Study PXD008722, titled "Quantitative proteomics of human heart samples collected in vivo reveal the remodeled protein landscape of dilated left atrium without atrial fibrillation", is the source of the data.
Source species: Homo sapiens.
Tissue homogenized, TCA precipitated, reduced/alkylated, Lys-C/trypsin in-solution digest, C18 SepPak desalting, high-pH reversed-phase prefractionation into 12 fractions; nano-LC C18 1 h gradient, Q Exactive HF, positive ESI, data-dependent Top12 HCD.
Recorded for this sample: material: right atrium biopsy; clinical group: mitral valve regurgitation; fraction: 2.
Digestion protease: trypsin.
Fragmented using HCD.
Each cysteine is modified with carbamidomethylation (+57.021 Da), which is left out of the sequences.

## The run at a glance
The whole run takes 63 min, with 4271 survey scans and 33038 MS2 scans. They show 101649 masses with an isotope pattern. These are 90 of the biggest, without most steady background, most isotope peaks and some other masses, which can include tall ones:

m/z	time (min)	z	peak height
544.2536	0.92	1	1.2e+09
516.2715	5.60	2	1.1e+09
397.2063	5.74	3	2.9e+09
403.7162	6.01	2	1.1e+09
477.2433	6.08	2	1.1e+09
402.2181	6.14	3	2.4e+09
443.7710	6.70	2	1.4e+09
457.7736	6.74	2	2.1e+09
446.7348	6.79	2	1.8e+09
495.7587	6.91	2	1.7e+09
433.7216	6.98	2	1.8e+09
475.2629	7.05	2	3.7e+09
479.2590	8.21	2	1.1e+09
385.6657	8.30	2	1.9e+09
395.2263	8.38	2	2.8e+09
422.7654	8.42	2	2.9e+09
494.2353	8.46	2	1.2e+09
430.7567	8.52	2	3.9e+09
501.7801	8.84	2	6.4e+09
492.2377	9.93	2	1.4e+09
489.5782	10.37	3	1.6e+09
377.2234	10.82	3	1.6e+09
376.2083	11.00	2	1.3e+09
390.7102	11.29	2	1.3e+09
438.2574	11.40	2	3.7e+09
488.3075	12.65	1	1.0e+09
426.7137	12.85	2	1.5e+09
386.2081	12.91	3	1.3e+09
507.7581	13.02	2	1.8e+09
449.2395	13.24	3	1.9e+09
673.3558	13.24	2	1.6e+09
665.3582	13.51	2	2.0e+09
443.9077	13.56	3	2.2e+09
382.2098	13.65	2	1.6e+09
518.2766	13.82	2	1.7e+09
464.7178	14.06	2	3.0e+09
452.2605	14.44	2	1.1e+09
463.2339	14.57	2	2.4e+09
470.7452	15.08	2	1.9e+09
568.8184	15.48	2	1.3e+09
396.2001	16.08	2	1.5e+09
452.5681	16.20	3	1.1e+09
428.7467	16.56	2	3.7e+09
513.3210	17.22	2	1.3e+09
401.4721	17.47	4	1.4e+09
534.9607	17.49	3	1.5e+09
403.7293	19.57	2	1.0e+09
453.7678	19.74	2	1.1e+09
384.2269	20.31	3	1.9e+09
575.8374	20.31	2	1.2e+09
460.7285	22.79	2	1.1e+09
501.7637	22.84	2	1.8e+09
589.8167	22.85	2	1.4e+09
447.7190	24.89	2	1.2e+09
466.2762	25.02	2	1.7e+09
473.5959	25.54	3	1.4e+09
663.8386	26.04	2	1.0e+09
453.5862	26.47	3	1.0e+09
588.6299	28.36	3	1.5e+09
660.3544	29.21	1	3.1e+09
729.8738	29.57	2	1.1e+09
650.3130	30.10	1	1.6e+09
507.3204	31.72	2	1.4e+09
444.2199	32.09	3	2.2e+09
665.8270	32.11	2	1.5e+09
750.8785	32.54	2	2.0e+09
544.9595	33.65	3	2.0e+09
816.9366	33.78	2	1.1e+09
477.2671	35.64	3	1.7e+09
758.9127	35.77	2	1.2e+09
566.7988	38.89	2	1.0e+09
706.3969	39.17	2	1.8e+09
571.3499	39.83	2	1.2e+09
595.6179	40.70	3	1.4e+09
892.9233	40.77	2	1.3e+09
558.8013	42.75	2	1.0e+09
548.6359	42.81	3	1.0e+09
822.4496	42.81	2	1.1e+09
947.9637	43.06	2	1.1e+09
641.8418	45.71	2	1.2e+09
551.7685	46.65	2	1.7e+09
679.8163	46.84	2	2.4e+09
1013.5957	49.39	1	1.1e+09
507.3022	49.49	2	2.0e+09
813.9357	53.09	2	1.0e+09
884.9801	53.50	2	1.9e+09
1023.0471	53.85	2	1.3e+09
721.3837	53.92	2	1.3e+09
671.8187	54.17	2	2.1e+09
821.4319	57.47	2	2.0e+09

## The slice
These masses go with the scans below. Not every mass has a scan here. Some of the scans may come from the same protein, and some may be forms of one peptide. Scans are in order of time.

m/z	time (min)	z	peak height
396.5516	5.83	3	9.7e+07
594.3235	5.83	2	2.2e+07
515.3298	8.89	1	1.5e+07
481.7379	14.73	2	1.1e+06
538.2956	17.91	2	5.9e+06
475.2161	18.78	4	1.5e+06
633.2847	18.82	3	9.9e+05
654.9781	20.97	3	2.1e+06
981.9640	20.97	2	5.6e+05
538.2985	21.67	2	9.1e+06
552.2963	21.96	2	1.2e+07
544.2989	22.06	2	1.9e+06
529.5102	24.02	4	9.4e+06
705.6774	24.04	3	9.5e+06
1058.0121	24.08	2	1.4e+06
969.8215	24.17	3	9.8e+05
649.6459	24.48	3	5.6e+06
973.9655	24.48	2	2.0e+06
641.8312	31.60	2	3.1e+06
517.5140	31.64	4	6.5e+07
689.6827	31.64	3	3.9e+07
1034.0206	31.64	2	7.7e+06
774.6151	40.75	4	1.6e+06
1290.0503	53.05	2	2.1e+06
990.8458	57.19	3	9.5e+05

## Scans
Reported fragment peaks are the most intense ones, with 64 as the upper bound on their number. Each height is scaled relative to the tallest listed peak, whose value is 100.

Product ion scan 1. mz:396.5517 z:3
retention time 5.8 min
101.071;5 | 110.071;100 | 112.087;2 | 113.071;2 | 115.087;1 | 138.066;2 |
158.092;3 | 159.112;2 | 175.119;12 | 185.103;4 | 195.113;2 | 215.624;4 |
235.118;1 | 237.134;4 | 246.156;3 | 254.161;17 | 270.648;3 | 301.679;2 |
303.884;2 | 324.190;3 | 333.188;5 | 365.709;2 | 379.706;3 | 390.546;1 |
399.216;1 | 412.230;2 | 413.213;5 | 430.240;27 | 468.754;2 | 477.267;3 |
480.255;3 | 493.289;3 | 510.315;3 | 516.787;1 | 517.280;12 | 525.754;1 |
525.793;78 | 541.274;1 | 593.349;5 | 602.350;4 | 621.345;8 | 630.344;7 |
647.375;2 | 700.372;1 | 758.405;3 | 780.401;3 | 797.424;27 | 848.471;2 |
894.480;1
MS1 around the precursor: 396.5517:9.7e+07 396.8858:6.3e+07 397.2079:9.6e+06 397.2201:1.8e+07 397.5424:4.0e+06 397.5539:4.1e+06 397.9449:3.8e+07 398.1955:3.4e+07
Assignments: 175.12 [y1], 246.16 [y2], 333.19 [y3], 430.24 [y4], 215.62 [y4^2], 700.37 [y7], 797.42 [y8], 399.22 [y8^2], 477.27 [y9^2], 525.79 [y10^2], 235.12 [b2], 630.34 [b6], 758.41 [b7], 379.71 [b7^2], 158.09 [y1-NH3], 412.23 [y4-H2O], 413.21 [y4-NH3], 541.27 [y5-NH3], 270.65 [y5-H2O^2], 780.40 [y8-NH3], 468.75 [y9-NH3^2], 516.79 [y10-H2O^2], 517.28 [y10-NH3^2], 602.35 [a6], 390.55 [precursor-H2O^3], 254.16 [int. PR], 493.29 [int. PRPAA], 621.35 [int. PRPAAQ], 101.07 [Q immonium], 110.07 [H immonium], 112.09 [R-NH3 immonium]
What it could be:
#1 HPRPAAQPSAR: 0.99
From: Mitochondrial carrier homolog 1 (MTCH1, Q9NZJ7)

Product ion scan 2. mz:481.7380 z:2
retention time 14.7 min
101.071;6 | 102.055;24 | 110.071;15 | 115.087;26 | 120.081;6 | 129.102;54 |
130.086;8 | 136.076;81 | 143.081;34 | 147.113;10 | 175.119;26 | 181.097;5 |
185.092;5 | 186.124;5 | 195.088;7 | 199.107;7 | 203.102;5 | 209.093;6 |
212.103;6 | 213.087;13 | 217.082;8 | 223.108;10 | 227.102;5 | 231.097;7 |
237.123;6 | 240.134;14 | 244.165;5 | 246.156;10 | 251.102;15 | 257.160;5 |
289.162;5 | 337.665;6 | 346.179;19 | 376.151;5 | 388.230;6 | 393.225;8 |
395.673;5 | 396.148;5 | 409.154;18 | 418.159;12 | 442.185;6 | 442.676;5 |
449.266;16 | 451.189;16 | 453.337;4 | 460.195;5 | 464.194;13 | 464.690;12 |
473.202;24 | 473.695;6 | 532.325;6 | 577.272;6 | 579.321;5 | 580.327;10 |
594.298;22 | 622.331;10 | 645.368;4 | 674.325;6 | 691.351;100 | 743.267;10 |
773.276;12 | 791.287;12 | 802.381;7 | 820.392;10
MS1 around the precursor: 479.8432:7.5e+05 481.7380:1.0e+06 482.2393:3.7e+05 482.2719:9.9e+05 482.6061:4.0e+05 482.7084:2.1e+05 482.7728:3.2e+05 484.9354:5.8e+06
Assignments: 175.12 [y1], 246.16 [y2], 393.23 [y3], 594.30 [y5], 691.35 [y6], 346.18 [y6^2], 820.39 [y7], 143.08 [b2], 577.27 [y5-NH3], 674.33 [y6-NH3], 337.67 [y6-NH3^2], 802.38 [y7-H2O], 115.09 [a2], 102.06 [E immonium], 120.08 [F immonium]
What it could be:
#1 AAEPNSFAR: 0.99
From: F-box only protein 38 (FBXO38, Q6PIJ6)

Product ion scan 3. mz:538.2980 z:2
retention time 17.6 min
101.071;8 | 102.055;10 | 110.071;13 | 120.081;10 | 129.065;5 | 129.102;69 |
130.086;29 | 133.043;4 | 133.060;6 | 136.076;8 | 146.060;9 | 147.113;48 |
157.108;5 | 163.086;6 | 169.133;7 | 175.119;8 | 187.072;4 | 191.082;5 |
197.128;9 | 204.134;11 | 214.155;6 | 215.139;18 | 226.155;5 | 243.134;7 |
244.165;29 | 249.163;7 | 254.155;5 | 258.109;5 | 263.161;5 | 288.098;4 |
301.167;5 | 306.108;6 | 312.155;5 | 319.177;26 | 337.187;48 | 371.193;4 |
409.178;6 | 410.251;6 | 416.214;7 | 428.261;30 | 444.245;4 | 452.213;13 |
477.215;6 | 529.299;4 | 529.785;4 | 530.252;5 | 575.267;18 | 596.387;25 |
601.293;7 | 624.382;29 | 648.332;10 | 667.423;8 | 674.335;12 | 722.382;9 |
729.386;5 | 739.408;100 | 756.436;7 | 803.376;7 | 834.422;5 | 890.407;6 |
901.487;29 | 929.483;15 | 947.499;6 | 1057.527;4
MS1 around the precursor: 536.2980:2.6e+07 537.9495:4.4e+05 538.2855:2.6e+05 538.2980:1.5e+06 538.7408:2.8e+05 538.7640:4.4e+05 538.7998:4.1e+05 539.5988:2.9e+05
Assignments: 147.11 [y1], 337.19 [y2], 452.21 [y3], 648.33 [y5], 428.26 [b4], 263.16 [b5^2], 624.38 [b6], 739.41 [b7], 929.48 [b8], 129.10 [y1-H2O], 130.09 [y1-NH3], 319.18 [y2-H2O], 410.25 [b4-H2O], 254.16 [b5-H2O^2], 722.38 [b7-NH3], 596.39 [a6], 901.49 [a8], 529.79 [precursor-NH3^2], 169.13 [int. PV-CO], 197.13 [int. PV], 306.11 [int. DW[Trp->Kynurenin]], 312.16 [int. PVD]
What it could be:
#1 RVATPVDW[Trp->Kynurenin]K: 0.90
From: Peroxiredoxin-6 (PRDX6, P30041)

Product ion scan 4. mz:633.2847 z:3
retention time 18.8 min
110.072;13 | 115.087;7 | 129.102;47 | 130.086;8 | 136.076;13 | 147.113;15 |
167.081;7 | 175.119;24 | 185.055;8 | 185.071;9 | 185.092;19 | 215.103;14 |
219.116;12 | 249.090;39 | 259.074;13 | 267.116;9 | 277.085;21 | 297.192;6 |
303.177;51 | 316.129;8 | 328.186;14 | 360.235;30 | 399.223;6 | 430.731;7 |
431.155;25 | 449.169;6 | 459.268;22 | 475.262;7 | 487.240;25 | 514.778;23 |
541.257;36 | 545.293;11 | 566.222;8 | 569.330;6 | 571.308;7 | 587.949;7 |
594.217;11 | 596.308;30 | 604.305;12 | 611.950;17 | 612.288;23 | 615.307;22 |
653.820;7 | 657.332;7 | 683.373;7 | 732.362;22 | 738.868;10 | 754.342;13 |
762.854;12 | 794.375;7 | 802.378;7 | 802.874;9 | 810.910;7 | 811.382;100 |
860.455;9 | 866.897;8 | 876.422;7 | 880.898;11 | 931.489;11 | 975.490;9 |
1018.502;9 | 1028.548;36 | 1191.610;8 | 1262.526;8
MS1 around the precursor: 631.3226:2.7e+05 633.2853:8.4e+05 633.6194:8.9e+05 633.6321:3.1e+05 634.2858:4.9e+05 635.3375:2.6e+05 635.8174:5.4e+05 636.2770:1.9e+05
Assignments: 175.12 [y1], 360.24 [y3], 475.26 [y4], 604.31 [y5], 732.36 [y6], 860.46 [y7], 430.73 [y7^2], 931.49 [y8], 1028.55 [y9], 514.78 [y9^2], 1191.61 [y10], 596.31 [y10^2], 653.82 [y11^2], 762.85 [y12^2], 811.38 [y13^2], 541.26 [y13^3], 277.09 [b2], 754.34 [y12-NH3^2], 802.38 [y13-H2O^2], 802.87 [y13-NH3^2], 866.90 [y14-H2O^2], 259.07 [b2-H2O], 249.09 [a2], 611.95 [precursor-CH4SO^3], 297.19 [int. PAK], 316.13 [int. PW[Dioxidation]], 431.16 [int. PW[Dioxidation]D], 594.22 [int. PW[Dioxidation]DY], 136.08 [Y immonium], 612.29 [precursor-CH4SO^3 iso1]
What it could be:
#1 M[Oxidation]EPW[Dioxidation]DYPAKQEDKGR: 0.90
From: Small ribosomal subunit protein mS34 (MRPS34, P82930)

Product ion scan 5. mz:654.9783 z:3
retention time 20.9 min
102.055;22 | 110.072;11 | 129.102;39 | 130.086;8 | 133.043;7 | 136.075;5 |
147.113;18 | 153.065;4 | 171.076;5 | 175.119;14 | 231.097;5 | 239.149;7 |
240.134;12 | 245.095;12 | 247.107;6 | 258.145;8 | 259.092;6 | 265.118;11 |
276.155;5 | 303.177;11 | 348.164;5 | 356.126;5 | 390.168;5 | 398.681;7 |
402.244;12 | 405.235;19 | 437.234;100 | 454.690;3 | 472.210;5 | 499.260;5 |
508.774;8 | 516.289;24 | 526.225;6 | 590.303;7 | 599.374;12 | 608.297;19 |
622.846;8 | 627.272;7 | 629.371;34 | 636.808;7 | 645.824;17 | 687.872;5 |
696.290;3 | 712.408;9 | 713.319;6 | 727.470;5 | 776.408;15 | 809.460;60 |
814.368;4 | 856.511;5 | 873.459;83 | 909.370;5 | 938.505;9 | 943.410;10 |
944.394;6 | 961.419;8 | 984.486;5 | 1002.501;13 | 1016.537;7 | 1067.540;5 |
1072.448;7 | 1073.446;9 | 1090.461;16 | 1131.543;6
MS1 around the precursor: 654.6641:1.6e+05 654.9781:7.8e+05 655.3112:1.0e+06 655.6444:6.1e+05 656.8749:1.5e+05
Assignments: 175.12 [y1], 303.18 [y2], 402.24 [y3], 516.29 [y4], 629.37 [y5], 776.41 [y6], 873.46 [y7], 437.23 [y7^2], 1002.50 [y8], 1131.54 [y9], 961.42 [b9], 1090.46 [b10], 499.26 [y4-NH3], 712.41 [y6-CH4SO], 809.46 [y7-CH4SO], 405.24 [y7-CH4SO^2], 938.51 [y8-CH4SO], 984.49 [y8-H2O], 1067.54 [y9-CH4SO], 239.15 [b2-H2O], 240.13 [b2-NH3], 526.23 [b5-NH3], 627.27 [b6-NH3], 713.32 [b7-H2O], 814.37 [b8-H2O], 943.41 [b9-H2O], 944.39 [b9-NH3], 472.21 [b9-H2O^2], 1072.45 [b10-H2O], 1073.45 [b10-NH3], 231.10 [int. TE], 245.10 [int. PM[Oxidation]], 259.09 [int. EE], 102.06 [E immonium]
What it could be:
#1 QKNGDTSTEEPM[Oxidation]LNVQR: 0.99
From: Small ribosomal subunit protein mS34 (MRPS34, P82930)

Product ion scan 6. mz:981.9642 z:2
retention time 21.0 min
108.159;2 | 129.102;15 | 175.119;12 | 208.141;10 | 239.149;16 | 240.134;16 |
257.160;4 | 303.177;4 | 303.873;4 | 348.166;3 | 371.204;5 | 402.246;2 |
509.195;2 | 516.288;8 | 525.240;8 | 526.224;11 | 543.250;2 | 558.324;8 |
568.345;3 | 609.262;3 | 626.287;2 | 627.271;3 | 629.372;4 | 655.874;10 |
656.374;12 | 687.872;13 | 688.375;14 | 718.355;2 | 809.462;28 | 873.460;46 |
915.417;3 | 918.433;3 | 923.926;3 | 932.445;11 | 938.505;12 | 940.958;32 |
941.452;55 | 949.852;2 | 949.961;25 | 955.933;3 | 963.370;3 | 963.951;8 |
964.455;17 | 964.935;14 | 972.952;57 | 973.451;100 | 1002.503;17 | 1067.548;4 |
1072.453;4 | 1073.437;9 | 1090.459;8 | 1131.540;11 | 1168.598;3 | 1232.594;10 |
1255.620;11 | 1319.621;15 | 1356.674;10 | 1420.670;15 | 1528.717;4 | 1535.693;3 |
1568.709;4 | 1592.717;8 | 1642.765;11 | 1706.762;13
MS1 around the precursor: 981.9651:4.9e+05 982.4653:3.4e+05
The same neutral mass as scan 5, in a different charge state and at about the same time. Recurring here: scan 5's y1, y2, y3, y4, y5, y7, y8 and y9.
Assignments: 175.12 [y1], 303.18 [y2], 402.25 [y3], 516.29 [y4], 629.37 [y5], 873.46 [y7], 1002.50 [y8], 1131.54 [y9], 1232.59 [y10], 1319.62 [y11], 1420.67 [y12], 1535.69 [y13], 1592.72 [y14], 1706.76 [y15], 257.16 [b2], 371.20 [b3], 543.25 [b5], 1090.46 [b10], 809.46 [y7-CH4SO], 938.51 [y8-CH4SO], 1067.55 [y9-CH4SO], 1168.60 [y10-CH4SO], 1255.62 [y11-CH4SO], 1356.67 [y12-CH4SO], 1528.72 [y14-CH4SO], 1642.77 [y15-CH4SO], 239.15 [b2-H2O], 240.13 [b2-NH3], 525.24 [b5-H2O], 526.22 [b5-NH3], 626.29 [b6-H2O], 627.27 [b6-NH3], 1072.45 [b10-H2O], 1073.44 [b10-NH3], 949.96 [precursor-CH4SO^2], 972.95 [precursor-H2O^2], 973.45 [precursor-NH3^2]
What it could be:
#1 QKNGDTSTEEPM[Oxidation]LNVQR: 0.99
From: Small ribosomal subunit protein mS34 (MRPS34, P82930)

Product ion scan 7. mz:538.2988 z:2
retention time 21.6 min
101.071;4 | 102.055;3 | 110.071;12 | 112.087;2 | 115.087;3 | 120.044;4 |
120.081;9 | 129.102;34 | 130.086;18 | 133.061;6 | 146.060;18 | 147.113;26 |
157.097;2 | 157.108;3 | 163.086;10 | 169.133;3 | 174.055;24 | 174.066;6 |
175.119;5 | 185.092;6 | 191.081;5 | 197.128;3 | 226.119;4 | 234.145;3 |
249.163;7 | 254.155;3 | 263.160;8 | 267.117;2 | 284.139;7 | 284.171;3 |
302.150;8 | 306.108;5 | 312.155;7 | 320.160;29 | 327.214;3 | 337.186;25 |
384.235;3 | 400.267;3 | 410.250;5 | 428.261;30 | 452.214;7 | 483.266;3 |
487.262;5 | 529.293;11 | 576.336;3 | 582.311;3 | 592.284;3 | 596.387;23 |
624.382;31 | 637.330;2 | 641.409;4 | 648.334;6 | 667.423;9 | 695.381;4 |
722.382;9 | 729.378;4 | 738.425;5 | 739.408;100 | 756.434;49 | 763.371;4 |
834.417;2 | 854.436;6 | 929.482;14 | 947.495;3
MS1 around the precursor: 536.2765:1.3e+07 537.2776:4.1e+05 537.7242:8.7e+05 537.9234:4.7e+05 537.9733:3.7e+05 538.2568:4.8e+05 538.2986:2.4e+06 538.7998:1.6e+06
Same precursor as scan 3, but 4 min later. The peaks in common include that scan's b5^2, b6, b7, b8, y1, y2, y3 and y5.
Assignments: 147.11 [y1], 337.19 [y2], 452.21 [y3], 648.33 [y5], 327.21 [b3], 428.26 [b4], 263.16 [b5^2], 624.38 [b6], 739.41 [b7], 929.48 [b8], 129.10 [y1-H2O], 130.09 [y1-NH3], 320.16 [y2-NH3], 410.25 [b4-H2O], 254.16 [b5-H2O^2], 722.38 [b7-NH3], 400.27 [a4], 596.39 [a6], 529.29 [precursor-H2O^2], 169.13 [int. PV-CO], 197.13 [int. PV], 306.11 [int. DW[Trp->Kynurenin]], 312.16 [int. PVD], 112.09 [R-NH3 immonium]
What it could be:
#1 RVATPVDW[Trp->Kynurenin]K: 0.90
From: Peroxiredoxin-6 (PRDX6, P30041)

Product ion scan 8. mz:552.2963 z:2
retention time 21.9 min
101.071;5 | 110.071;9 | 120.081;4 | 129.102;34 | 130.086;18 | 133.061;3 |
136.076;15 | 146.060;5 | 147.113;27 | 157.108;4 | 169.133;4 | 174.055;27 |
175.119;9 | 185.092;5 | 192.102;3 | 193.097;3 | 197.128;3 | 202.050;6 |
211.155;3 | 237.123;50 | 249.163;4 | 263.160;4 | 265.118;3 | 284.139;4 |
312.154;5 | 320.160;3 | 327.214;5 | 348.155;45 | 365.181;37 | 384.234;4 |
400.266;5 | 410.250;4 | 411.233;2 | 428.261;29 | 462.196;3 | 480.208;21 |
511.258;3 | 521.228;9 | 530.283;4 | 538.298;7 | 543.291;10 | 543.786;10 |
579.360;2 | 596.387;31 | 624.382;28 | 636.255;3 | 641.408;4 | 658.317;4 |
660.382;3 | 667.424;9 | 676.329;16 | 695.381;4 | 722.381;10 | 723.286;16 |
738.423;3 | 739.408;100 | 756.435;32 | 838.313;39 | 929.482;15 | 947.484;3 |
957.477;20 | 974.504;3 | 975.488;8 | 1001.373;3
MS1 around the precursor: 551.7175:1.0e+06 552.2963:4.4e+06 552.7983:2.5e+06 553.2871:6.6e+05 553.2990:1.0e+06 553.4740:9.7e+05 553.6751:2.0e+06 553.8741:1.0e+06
Compared with scan 7, the neutral mass is about 27.99 Da heavier. Recurring here: that scan's b3, b4, b5^2, b6, b7 and y1. Shifted by that mass: that scan's b8 to 957.48, y2 to 365.18, y3 to 480.21, y5 to 676.33.
Assignments: 147.11 [y1], 365.18 [y2], 480.21 [y3], 676.33 [y5], 947.48 [y8], 327.21 [b3], 428.26 [b4], 263.16 [b5^2], 624.38 [b6], 739.41 [b7], 957.48 [b8], 129.10 [y1-H2O], 130.09 [y1-NH3], 348.16 [y2-NH3], 462.20 [y3-H2O], 658.32 [y5-H2O], 410.25 [b4-H2O], 411.23 [b4-NH3], 722.38 [b7-NH3], 400.27 [a4], 596.39 [a6], 929.48 [a8], 543.29 [precursor-H2O^2], 543.79 [precursor-NH3^2], 169.13 [int. PV-CO], 197.13 [int. PV], 312.15 [int. PVD]
What it could be:
#1 RVATPVDW[Dioxidation]K: 0.90
From: Peroxiredoxin-6 (PRDX6, P30041)

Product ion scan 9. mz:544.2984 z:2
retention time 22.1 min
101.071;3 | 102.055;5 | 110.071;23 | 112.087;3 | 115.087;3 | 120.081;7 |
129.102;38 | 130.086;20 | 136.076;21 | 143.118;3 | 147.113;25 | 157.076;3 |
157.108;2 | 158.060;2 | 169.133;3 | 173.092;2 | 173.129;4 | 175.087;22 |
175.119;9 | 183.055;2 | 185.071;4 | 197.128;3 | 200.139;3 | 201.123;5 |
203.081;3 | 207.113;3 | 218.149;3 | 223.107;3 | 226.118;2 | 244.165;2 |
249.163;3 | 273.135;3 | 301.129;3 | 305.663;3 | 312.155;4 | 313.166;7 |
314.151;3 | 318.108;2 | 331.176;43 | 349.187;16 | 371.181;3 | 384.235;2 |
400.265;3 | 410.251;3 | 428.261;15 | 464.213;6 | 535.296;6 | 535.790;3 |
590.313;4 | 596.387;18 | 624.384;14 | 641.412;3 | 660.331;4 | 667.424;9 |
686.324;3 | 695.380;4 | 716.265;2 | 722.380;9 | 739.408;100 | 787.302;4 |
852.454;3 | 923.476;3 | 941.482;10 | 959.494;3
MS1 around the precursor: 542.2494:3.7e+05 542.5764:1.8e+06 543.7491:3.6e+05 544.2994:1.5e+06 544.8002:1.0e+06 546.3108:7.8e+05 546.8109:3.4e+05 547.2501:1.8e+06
Compared with scan 7, the neutral mass is about 12.00 Da heavier. Shared peaks include that scan's b4, b6, b7 and y1. Moved by the same mass: that scan's b8 to 941.48, y2 to 349.19, y3 to 464.21, y5 to 660.33.
Assignments: 147.11 [y1], 349.19 [y2], 464.21 [y3], 660.33 [y5], 428.26 [b4], 624.38 [b6], 739.41 [b7], 941.48 [b8], 129.10 [y1-H2O], 130.09 [y1-NH3], 331.18 [y2-H2O], 410.25 [b4-H2O], 722.38 [b7-NH3], 923.48 [b8-H2O], 400.27 [a4], 596.39 [a6], 535.30 [precursor-H2O^2], 535.79 [precursor-NH3^2], 169.13 [int. PV-CO], 173.09 [int. AT], 197.13 [int. PV], 312.16 [int. PVD], 318.11 [int. DW[Oxidation]], 112.09 [R-NH3 immonium]
What it could be:
#1 RVATPVDW[Oxidation]K: 0.90
From: Peroxiredoxin-6 (PRDX6, P30041)

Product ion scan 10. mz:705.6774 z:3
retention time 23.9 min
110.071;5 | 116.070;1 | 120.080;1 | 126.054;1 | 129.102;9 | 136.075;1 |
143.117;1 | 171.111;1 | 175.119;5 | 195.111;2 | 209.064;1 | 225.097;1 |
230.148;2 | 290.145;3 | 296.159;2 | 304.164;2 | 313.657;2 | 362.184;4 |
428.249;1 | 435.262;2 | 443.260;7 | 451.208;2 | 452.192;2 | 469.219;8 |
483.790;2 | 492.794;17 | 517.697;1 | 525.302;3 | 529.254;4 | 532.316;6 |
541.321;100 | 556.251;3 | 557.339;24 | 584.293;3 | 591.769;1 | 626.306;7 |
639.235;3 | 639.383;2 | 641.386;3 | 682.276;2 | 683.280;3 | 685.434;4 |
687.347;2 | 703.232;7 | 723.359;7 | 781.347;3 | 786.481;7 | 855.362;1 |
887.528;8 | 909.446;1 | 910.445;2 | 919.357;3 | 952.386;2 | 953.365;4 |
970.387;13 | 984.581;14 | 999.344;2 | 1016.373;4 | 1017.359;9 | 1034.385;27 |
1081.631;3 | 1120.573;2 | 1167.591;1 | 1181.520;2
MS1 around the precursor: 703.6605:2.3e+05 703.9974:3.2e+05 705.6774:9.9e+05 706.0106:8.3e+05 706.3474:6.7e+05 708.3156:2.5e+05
Assignments: 175.12 [y1], 557.34 [y5], 685.43 [y6], 786.48 [y7], 887.53 [y8], 984.58 [y9], 492.79 [y9^2], 1081.63 [y10], 541.32 [y10^2], 469.22 [b3], 556.25 [b4], 919.36 [b7], 1034.39 [b8], 517.70 [b8^2], 443.26 [y4-NH3], 435.26 [y8-H2O^2], 483.79 [y9-H2O^2], 532.32 [y10-H2O^2], 451.21 [b3-H2O], 855.36 [b7-CH4SO], 970.39 [b8-CH4SO], 1016.37 [b8-H2O], 304.16 [a2], 195.11 [int. PP], 225.10 [int. HS], 230.15 [int. TK], 296.16 [int. PPT], 428.25 [int. PTTK], 525.30 [int. PPTTK], 110.07 [H immonium]
What it could be:
#1 W[Dioxidation]LHSM[Oxidation]TDDPPTTKPLTAR: 0.85
From: NADH dehydrogenase [ubiquinone] 1 alpha subcomplex subunit 12 (NDUFA12, Q9UI09)

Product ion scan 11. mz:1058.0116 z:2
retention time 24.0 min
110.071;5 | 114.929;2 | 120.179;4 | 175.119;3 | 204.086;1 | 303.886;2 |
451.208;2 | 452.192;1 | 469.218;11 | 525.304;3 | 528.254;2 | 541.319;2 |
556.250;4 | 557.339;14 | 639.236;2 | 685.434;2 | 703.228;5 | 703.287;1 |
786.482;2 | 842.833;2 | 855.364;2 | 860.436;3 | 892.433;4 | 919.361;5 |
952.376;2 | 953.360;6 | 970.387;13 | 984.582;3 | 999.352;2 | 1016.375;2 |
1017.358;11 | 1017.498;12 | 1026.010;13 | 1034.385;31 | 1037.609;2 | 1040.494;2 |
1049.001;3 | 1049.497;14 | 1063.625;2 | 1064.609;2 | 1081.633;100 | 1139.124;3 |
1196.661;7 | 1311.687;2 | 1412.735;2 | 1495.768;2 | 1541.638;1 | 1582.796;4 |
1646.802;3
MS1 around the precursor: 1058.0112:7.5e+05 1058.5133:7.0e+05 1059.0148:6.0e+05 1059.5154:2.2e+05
The same neutral mass as scan 10, in a different charge state and at about the same time. Recurring here: that scan's b8, y1, y5, y6, y7, y9, y10 and y10^2.
Assignments: 175.12 [y1], 557.34 [y5], 685.43 [y6], 786.48 [y7], 984.58 [y9], 1081.63 [y10], 541.32 [y10^2], 1196.66 [y11], 1311.69 [y12], 1412.74 [y13], 1646.80 [y15], 892.43 [y16^2], 469.22 [b3], 556.25 [b4], 703.29 [b5], 919.36 [b7], 1034.39 [b8], 1063.63 [y10-H2O], 1064.61 [y10-NH3], 1495.77 [y14-CH4SO], 1582.80 [y15-CH4SO], 860.44 [y16-CH4SO^2], 451.21 [b3-H2O], 855.36 [b7-CH4SO], 970.39 [b8-CH4SO], 1016.38 [b8-H2O], 528.25 [a4], 1026.01 [precursor-CH4SO^2], 1049.00 [precursor-H2O^2], 1049.50 [precursor-NH3^2], 525.30 [int. PPTTK], 110.07 [H immonium]
What it could be:
#1 W[Dioxidation]LHSM[Oxidation]TDDPPTTKPLTAR: 0.90
From: NADH dehydrogenase [ubiquinone] 1 alpha subcomplex subunit 12 (NDUFA12, Q9UI09)

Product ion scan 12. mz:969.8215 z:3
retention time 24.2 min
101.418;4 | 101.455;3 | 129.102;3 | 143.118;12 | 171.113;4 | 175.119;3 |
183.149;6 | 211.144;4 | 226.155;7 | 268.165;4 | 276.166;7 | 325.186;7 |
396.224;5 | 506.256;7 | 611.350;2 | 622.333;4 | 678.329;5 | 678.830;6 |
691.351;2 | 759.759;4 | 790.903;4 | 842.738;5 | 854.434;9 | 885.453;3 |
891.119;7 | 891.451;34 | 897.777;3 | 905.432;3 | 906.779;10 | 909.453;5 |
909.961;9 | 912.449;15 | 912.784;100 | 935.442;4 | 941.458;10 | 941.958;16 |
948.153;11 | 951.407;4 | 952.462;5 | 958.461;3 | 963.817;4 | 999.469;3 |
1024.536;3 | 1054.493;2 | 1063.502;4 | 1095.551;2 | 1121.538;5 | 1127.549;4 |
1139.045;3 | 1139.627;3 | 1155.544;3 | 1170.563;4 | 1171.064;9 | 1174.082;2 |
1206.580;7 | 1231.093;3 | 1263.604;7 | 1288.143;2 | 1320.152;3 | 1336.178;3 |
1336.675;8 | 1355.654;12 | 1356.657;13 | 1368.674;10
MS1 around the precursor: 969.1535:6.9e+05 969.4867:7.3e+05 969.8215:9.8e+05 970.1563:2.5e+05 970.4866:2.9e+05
Assignments: 175.12 [y1], 276.17 [y2], 506.26 [y4], 935.44 [y8], 1121.54 [y10], 1355.65 [y12], 678.33 [y12^2], 790.90 [y14^2], 941.46 [y17^2], 1063.50 [y19^2], 1127.55 [y20^2], 1171.06 [y21^2], 1206.58 [y22^2], 1263.60 [y23^2], 1320.15 [y24^2], 1368.67 [y25^2], 912.78 [y25^3], 171.11 [b2], 268.17 [b3], 1054.49 [y19-H2O^2], 1288.14 [y24-CH4SO^2], 1336.68 [y25-CH4SO^2], 143.12 [a2], 948.15 [precursor-CH4SO^3], 963.82 [precursor-NH3^3], 325.19 [int. PLN], 396.22 [int. PLNA], 611.35 [int. PLNASK], 678.83 [y12^2 iso1], 941.96 [y17^2 iso1], 1356.66 [y12 iso1]
What it could be:
#1 AVPLNASKQ[Deamidated]DGPM[Oxidation]PKPHSVSLNDTETR picked at isotope +1: 0.65
#2 AVPLNASKQDGPM[Oxidation]PKPHSVSLNDTETR picked at isotope +2: 0.20
Either deamidation, or the instrument picked a heavier isotope.
From: Vesicle-associated membrane protein-associated protein A (VAPA, Q9P0L0)

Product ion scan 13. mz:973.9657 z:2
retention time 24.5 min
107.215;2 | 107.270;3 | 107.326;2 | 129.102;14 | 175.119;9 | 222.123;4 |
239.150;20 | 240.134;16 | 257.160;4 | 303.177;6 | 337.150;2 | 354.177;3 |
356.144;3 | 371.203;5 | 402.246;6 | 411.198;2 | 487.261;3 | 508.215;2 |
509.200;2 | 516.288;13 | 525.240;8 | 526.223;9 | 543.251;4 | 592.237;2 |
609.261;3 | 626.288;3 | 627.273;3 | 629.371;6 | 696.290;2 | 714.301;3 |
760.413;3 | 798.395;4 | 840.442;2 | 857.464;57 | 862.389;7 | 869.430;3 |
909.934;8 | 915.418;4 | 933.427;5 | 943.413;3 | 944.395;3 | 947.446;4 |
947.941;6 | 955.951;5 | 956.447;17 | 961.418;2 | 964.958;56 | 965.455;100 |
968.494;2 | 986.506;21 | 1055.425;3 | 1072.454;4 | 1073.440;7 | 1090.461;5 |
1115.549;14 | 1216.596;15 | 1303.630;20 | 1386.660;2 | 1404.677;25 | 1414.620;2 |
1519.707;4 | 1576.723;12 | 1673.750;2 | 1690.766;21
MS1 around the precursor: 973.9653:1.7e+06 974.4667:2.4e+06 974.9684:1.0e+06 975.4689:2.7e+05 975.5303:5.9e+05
Against scan 5, the neutral mass is about 16.00 Da lighter. The peaks in common include scan 5's b9, b10, y1, y2, y3, y4 and y5. Shifted by that mass: scan 5's y6 to 760.41, y7 to 857.46, y8 to 986.51, y9 to 1115.55.
Assignments: 175.12 [y1], 303.18 [y2], 402.25 [y3], 516.29 [y4], 629.37 [y5], 760.41 [y6], 857.46 [y7], 986.51 [y8], 1115.55 [y9], 1216.60 [y10], 1303.63 [y11], 1404.68 [y12], 1519.71 [y13], 1576.72 [y14], 1690.77 [y15], 909.93 [y16^2], 257.16 [b2], 371.20 [b3], 543.25 [b5], 961.42 [b9], 1090.46 [b10], 840.44 [y7-NH3], 968.49 [y8-H2O], 1386.66 [y12-H2O], 1673.75 [y15-NH3], 239.15 [b2-H2O], 240.13 [b2-NH3], 354.18 [b3-NH3], 411.20 [b4-NH3], 525.24 [b5-H2O], 526.22 [b5-NH3], 626.29 [b6-H2O], 627.27 [b6-NH3], 714.30 [b7-NH3], 943.41 [b9-H2O], 944.40 [b9-NH3], 1072.45 [b10-H2O], 1073.44 [b10-NH3], 1414.62 [b13-NH3], 933.43 [a9], 964.96 [precursor-H2O^2], 965.46 [precursor-NH3^2], 356.14 [int. EEP]
What it could be:
#1 QKNGDTSTEEPMLNVQR: 0.99
From: Small ribosomal subunit protein mS34 (MRPS34, P82930)

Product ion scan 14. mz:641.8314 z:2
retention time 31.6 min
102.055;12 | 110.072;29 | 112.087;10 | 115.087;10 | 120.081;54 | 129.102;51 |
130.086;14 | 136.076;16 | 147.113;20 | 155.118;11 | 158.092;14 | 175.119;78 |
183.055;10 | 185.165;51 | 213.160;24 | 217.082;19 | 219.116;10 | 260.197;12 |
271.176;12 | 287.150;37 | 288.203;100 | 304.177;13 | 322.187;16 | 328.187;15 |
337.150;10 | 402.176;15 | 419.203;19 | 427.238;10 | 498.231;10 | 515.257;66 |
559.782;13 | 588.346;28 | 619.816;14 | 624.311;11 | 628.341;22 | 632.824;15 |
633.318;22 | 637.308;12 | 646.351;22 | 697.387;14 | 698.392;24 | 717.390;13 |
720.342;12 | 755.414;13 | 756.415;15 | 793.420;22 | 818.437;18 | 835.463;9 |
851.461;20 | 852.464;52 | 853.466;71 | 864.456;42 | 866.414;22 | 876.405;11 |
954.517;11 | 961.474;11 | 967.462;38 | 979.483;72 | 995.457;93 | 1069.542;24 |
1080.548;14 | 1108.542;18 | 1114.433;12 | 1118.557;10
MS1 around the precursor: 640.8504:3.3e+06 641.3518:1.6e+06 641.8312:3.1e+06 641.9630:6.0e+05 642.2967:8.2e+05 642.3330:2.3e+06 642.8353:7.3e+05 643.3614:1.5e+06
Assignments: 175.12 [y1], 288.20 [y2], 646.35 [y5], 793.42 [y6], 864.46 [y7], 979.48 [y8], 304.18 [b2], 419.20 [b3], 637.31 [b5], 866.41 [b7], 995.46 [b8], 498.23 [b8^2], 1108.54 [b9], 158.09 [y1-NH3], 271.18 [y2-NH3], 628.34 [y5-H2O], 961.47 [y8-H2O], 1118.56 [y9-NH3], 559.78 [y9-NH3^2], 287.15 [b2-NH3], 402.18 [b3-NH3], 720.34 [b6-H2O], 967.46 [a8], 1080.55 [a9], 632.82 [precursor-H2O^2], 633.32 [precursor-NH3^2], 102.06 [E immonium], 112.09 [R-NH3 immonium], 120.08 [F immonium]
What it could be:
#1 FRDAFTQELR: 0.99
From: Protein NCBP2AS2 (NCBP2AS2, Q69YL0)

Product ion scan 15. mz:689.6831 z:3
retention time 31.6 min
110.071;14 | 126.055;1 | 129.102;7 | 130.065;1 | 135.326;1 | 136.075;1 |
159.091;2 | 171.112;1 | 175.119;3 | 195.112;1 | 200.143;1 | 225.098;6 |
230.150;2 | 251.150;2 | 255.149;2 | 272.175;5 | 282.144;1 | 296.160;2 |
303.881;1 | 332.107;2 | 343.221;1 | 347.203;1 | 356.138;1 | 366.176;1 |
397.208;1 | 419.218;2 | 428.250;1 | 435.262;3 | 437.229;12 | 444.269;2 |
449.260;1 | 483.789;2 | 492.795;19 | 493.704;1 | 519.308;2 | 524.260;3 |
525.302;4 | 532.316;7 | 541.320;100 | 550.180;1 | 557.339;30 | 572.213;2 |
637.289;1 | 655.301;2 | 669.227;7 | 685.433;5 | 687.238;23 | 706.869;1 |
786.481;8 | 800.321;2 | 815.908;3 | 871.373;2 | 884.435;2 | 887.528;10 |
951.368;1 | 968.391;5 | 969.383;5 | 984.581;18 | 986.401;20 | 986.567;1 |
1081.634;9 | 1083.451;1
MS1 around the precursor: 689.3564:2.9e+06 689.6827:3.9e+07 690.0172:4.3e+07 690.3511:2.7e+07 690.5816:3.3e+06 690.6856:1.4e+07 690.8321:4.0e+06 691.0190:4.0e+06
Compared with scan 11, the neutral mass is about 47.98 Da lighter. Recurring here: that scan's y1, y5, y6, y7, y9, y10 and y10^2. Moved by the same mass: scan 11's b5 to 655.30, b7 to 871.37, b8 to 986.40.
Assignments: 175.12 [y1], 347.20 [y3], 557.34 [y5], 685.43 [y6], 343.22 [y6^2], 786.48 [y7], 887.53 [y8], 444.27 [y8^2], 984.58 [y9], 492.80 [y9^2], 1081.63 [y10], 541.32 [y10^2], 706.87 [y13^2], 815.91 [y15^2], 884.44 [y16^2], 437.23 [b3], 524.26 [b4], 655.30 [b5], 871.37 [b7], 986.40 [b8], 493.70 [b8^2], 1083.45 [b9], 435.26 [y8-H2O^2], 483.79 [y9-H2O^2], 532.32 [y10-H2O^2], 419.22 [b3-H2O], 637.29 [b5-H2O], 968.39 [b8-H2O], 272.18 [a2], 195.11 [int. PP], 225.10 [int. HS], 230.15 [int. TK], 251.15 [int. LH], 296.16 [int. PPT], 332.11 [int. TDD], 356.14 [int. HSM], 397.21 [int. PPTT], 428.25 [int. PTTK], 525.30 [int. PPTTK], 110.07 [H immonium], 159.09 [W immonium]
What it could be:
#1 WLHSMTDDPPTTKPLTAR: 0.99
From: NADH dehydrogenase [ubiquinone] 1 alpha subcomplex subunit 12 (NDUFA12, Q9UI09)

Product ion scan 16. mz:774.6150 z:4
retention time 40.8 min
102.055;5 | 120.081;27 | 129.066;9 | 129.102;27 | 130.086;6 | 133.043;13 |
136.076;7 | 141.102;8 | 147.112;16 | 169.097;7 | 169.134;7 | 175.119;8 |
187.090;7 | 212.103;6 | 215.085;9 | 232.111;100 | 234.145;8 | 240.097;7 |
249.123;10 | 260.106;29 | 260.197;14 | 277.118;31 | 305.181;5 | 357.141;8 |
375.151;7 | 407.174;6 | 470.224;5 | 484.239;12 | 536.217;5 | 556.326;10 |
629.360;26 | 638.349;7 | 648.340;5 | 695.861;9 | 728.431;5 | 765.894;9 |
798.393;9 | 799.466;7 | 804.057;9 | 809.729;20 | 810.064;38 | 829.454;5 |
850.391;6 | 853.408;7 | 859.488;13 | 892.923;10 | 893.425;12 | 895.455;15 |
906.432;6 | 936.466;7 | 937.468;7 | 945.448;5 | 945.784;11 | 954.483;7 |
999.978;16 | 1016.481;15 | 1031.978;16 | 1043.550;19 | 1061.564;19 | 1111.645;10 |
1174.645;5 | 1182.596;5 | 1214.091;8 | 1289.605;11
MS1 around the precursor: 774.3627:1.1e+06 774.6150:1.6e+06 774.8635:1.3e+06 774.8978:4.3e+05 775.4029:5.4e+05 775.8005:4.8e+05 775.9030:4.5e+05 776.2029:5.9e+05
Assignments: 147.11 [y1], 234.15 [y2], 305.18 [y3], 629.36 [y6], 728.43 [y7], 799.47 [y8], 1111.65 [y11], 556.33 [y11^2], 1214.09 [y22^2], 809.73 [y22^3], 853.41 [y23^3], 945.45 [y25^3], 260.11 [b2], 407.17 [b3], 536.22 [b4], 129.10 [y1-H2O], 130.09 [y1-NH3], 133.04 [a1], 232.11 [a2], 102.06 [E immonium], 120.08 [F immonium], 810.06 [y22^3 iso1], 945.78 [y25^3 iso1]
What it could be:
#1 CVFEMPNENDKLNDM[Oxidation]EPSKAVPLNASK picked at isotope +2: 0.75
#2 CVFEM[Oxidation]PNENDKLNDMEPSKAVPLNASK picked at isotope +2: 0.10
Too few site-determining ions to place the modification firmly.
From: Vesicle-associated membrane protein-associated protein A (VAPA, Q9P0L0)

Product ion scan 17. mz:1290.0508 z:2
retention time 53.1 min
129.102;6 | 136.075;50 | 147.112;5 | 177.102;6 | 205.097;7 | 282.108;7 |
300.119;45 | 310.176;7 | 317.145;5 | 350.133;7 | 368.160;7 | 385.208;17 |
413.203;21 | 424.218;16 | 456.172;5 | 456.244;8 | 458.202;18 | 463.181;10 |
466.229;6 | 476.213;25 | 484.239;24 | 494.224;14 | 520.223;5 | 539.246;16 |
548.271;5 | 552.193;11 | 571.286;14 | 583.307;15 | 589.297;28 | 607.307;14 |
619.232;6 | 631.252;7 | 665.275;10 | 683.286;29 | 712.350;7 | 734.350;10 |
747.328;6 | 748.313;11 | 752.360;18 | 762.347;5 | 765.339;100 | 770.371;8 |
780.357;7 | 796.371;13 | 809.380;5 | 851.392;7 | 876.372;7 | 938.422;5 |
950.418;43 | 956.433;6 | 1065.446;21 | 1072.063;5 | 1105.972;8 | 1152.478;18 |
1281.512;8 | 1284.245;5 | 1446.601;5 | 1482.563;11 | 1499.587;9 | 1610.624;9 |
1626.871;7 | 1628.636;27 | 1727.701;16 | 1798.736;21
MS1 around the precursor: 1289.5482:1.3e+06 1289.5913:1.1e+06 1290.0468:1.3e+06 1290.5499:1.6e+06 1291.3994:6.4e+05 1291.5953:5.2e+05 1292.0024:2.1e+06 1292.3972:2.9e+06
Assignments: no assignments
What it could be: no reliable match

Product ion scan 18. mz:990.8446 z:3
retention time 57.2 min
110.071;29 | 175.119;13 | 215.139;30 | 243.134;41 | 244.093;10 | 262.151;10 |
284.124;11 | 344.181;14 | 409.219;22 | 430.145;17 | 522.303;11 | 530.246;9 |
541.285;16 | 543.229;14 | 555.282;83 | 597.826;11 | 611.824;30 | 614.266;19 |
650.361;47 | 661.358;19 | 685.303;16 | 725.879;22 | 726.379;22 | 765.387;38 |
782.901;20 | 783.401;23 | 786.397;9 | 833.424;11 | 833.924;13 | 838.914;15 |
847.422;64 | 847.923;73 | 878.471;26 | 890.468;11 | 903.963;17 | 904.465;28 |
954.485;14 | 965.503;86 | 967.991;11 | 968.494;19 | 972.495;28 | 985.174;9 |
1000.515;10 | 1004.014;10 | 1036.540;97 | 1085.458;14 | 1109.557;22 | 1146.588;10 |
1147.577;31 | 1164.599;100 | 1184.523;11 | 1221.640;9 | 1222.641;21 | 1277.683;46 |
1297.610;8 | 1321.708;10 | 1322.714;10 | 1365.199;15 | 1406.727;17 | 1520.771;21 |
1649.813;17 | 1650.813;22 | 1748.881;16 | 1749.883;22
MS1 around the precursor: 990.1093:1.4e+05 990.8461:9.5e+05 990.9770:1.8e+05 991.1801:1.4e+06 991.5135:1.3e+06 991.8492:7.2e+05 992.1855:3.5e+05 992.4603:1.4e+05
Assignments: 175.12 [y1], 262.15 [y2], 409.22 [y3], 522.30 [y4], 650.36 [y5], 765.39 [y6], 878.47 [y7], 965.50 [y8], 1036.54 [y9], 1164.60 [y10], 1277.68 [y11], 1406.73 [y12], 1520.77 [y13], 1649.81 [y14], 1748.88 [y15], 243.13 [b2], 344.18 [b3], 530.25 [b5], 786.40 [b7], 972.50 [b9], 1109.56 [b10], 555.28 [b10^2], 1222.64 [b11], 611.82 [b11^2], 1321.71 [b12], 661.36 [b12^2], 725.88 [b13^2], 782.90 [b14^2], 847.42 [b15^2], 903.96 [b16^2], 967.99 [b17^2], 1146.59 [y10-H2O], 1147.58 [y10-NH3], 954.49 [b9-H2O], 838.91 [b15-NH3^2], 215.14 [a2], 985.17 [precursor-NH3^3], 244.09 [int. EN], 110.07 [H immonium], 726.38 [b13^2 iso1], 783.40 [b14^2 iso1], 847.92 [b15^2 iso1], 904.47 [b16^2 iso1], 968.49 [b17^2 iso1], 1322.71 [b12 iso1], 1650.81 [y14 iso1], 1749.88 [y15 iso1]
What it could be:
#1 LETADKQSVHIVENEIQASIDQIFSR: 0.99
From: Golgi SNAP receptor complex member 2 (GOSR2, O14653)

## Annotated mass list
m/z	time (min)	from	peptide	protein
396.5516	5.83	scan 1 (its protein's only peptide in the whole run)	HPRPAAQPSAR	MTCH1 (rests on one peptide)
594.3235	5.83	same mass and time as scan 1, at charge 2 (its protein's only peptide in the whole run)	HPRPAAQPSAR	MTCH1 (rests on one peptide)
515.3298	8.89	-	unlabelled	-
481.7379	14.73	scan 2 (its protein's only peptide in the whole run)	AAEPNSFAR	FBXO38 (rests on one peptide)
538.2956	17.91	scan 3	RVATPVDW[Trp->Kynurenin]K	PRDX6
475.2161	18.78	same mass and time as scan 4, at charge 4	M[Oxidation]EPW[Dioxidation]DYPAKQEDKGR	MRPS34
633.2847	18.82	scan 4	M[Oxidation]EPW[Dioxidation]DYPAKQEDKGR	MRPS34
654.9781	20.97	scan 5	QKNGDTSTEEPM[Oxidation]LNVQR	MRPS34
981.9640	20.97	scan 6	QKNGDTSTEEPM[Oxidation]LNVQR	MRPS34
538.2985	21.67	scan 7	RVATPVDW[Trp->Kynurenin]K	PRDX6
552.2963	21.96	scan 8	RVATPVDW[Dioxidation]K	PRDX6
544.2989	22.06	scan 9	RVATPVDW[Oxidation]K	PRDX6
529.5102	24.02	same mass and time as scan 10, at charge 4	W[Dioxidation]LHSM[Oxidation]TDDPPTTKPLTAR	NDUFA12
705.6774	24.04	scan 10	W[Dioxidation]LHSM[Oxidation]TDDPPTTKPLTAR	NDUFA12
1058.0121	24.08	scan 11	W[Dioxidation]LHSM[Oxidation]TDDPPTTKPLTAR	NDUFA12
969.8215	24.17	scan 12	AVPLNASKQ[Deamidated]DGPM[Oxidation]PKPHSVSLNDTETR picked at isotope +1 (uncertain)	VAPA
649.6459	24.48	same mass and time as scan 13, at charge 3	QKNGDTSTEEPMLNVQR	MRPS34
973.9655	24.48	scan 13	QKNGDTSTEEPMLNVQR	MRPS34
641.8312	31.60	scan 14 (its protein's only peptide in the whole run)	FRDAFTQELR	NCBP2AS2 (rests on one peptide)
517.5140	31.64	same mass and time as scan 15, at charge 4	WLHSMTDDPPTTKPLTAR	NDUFA12
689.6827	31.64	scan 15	WLHSMTDDPPTTKPLTAR	NDUFA12
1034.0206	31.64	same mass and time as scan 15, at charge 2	WLHSMTDDPPTTKPLTAR	NDUFA12
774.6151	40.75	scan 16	CVFEMPNENDKLNDM[Oxidation]EPSKAVPLNASK picked at isotope +2 (site uncertain)	VAPA
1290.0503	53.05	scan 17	unlabelled	-
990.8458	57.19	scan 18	LETADKQSVHIVENEIQASIDQIFSR	GOSR2

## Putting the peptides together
- Scans 4, 5, 6 and 13: 2 peptides of Small ribosomal subunit protein mS34 (MRPS34, P82930). These scans cover residues 179-195 and 198-212 of its 218 residues.
- Scans 12 and 16: 2 peptides of Vesicle-associated membrane protein-associated protein A (VAPA, Q9P0L0). These scans cover residues 128-173 of its 249 residues.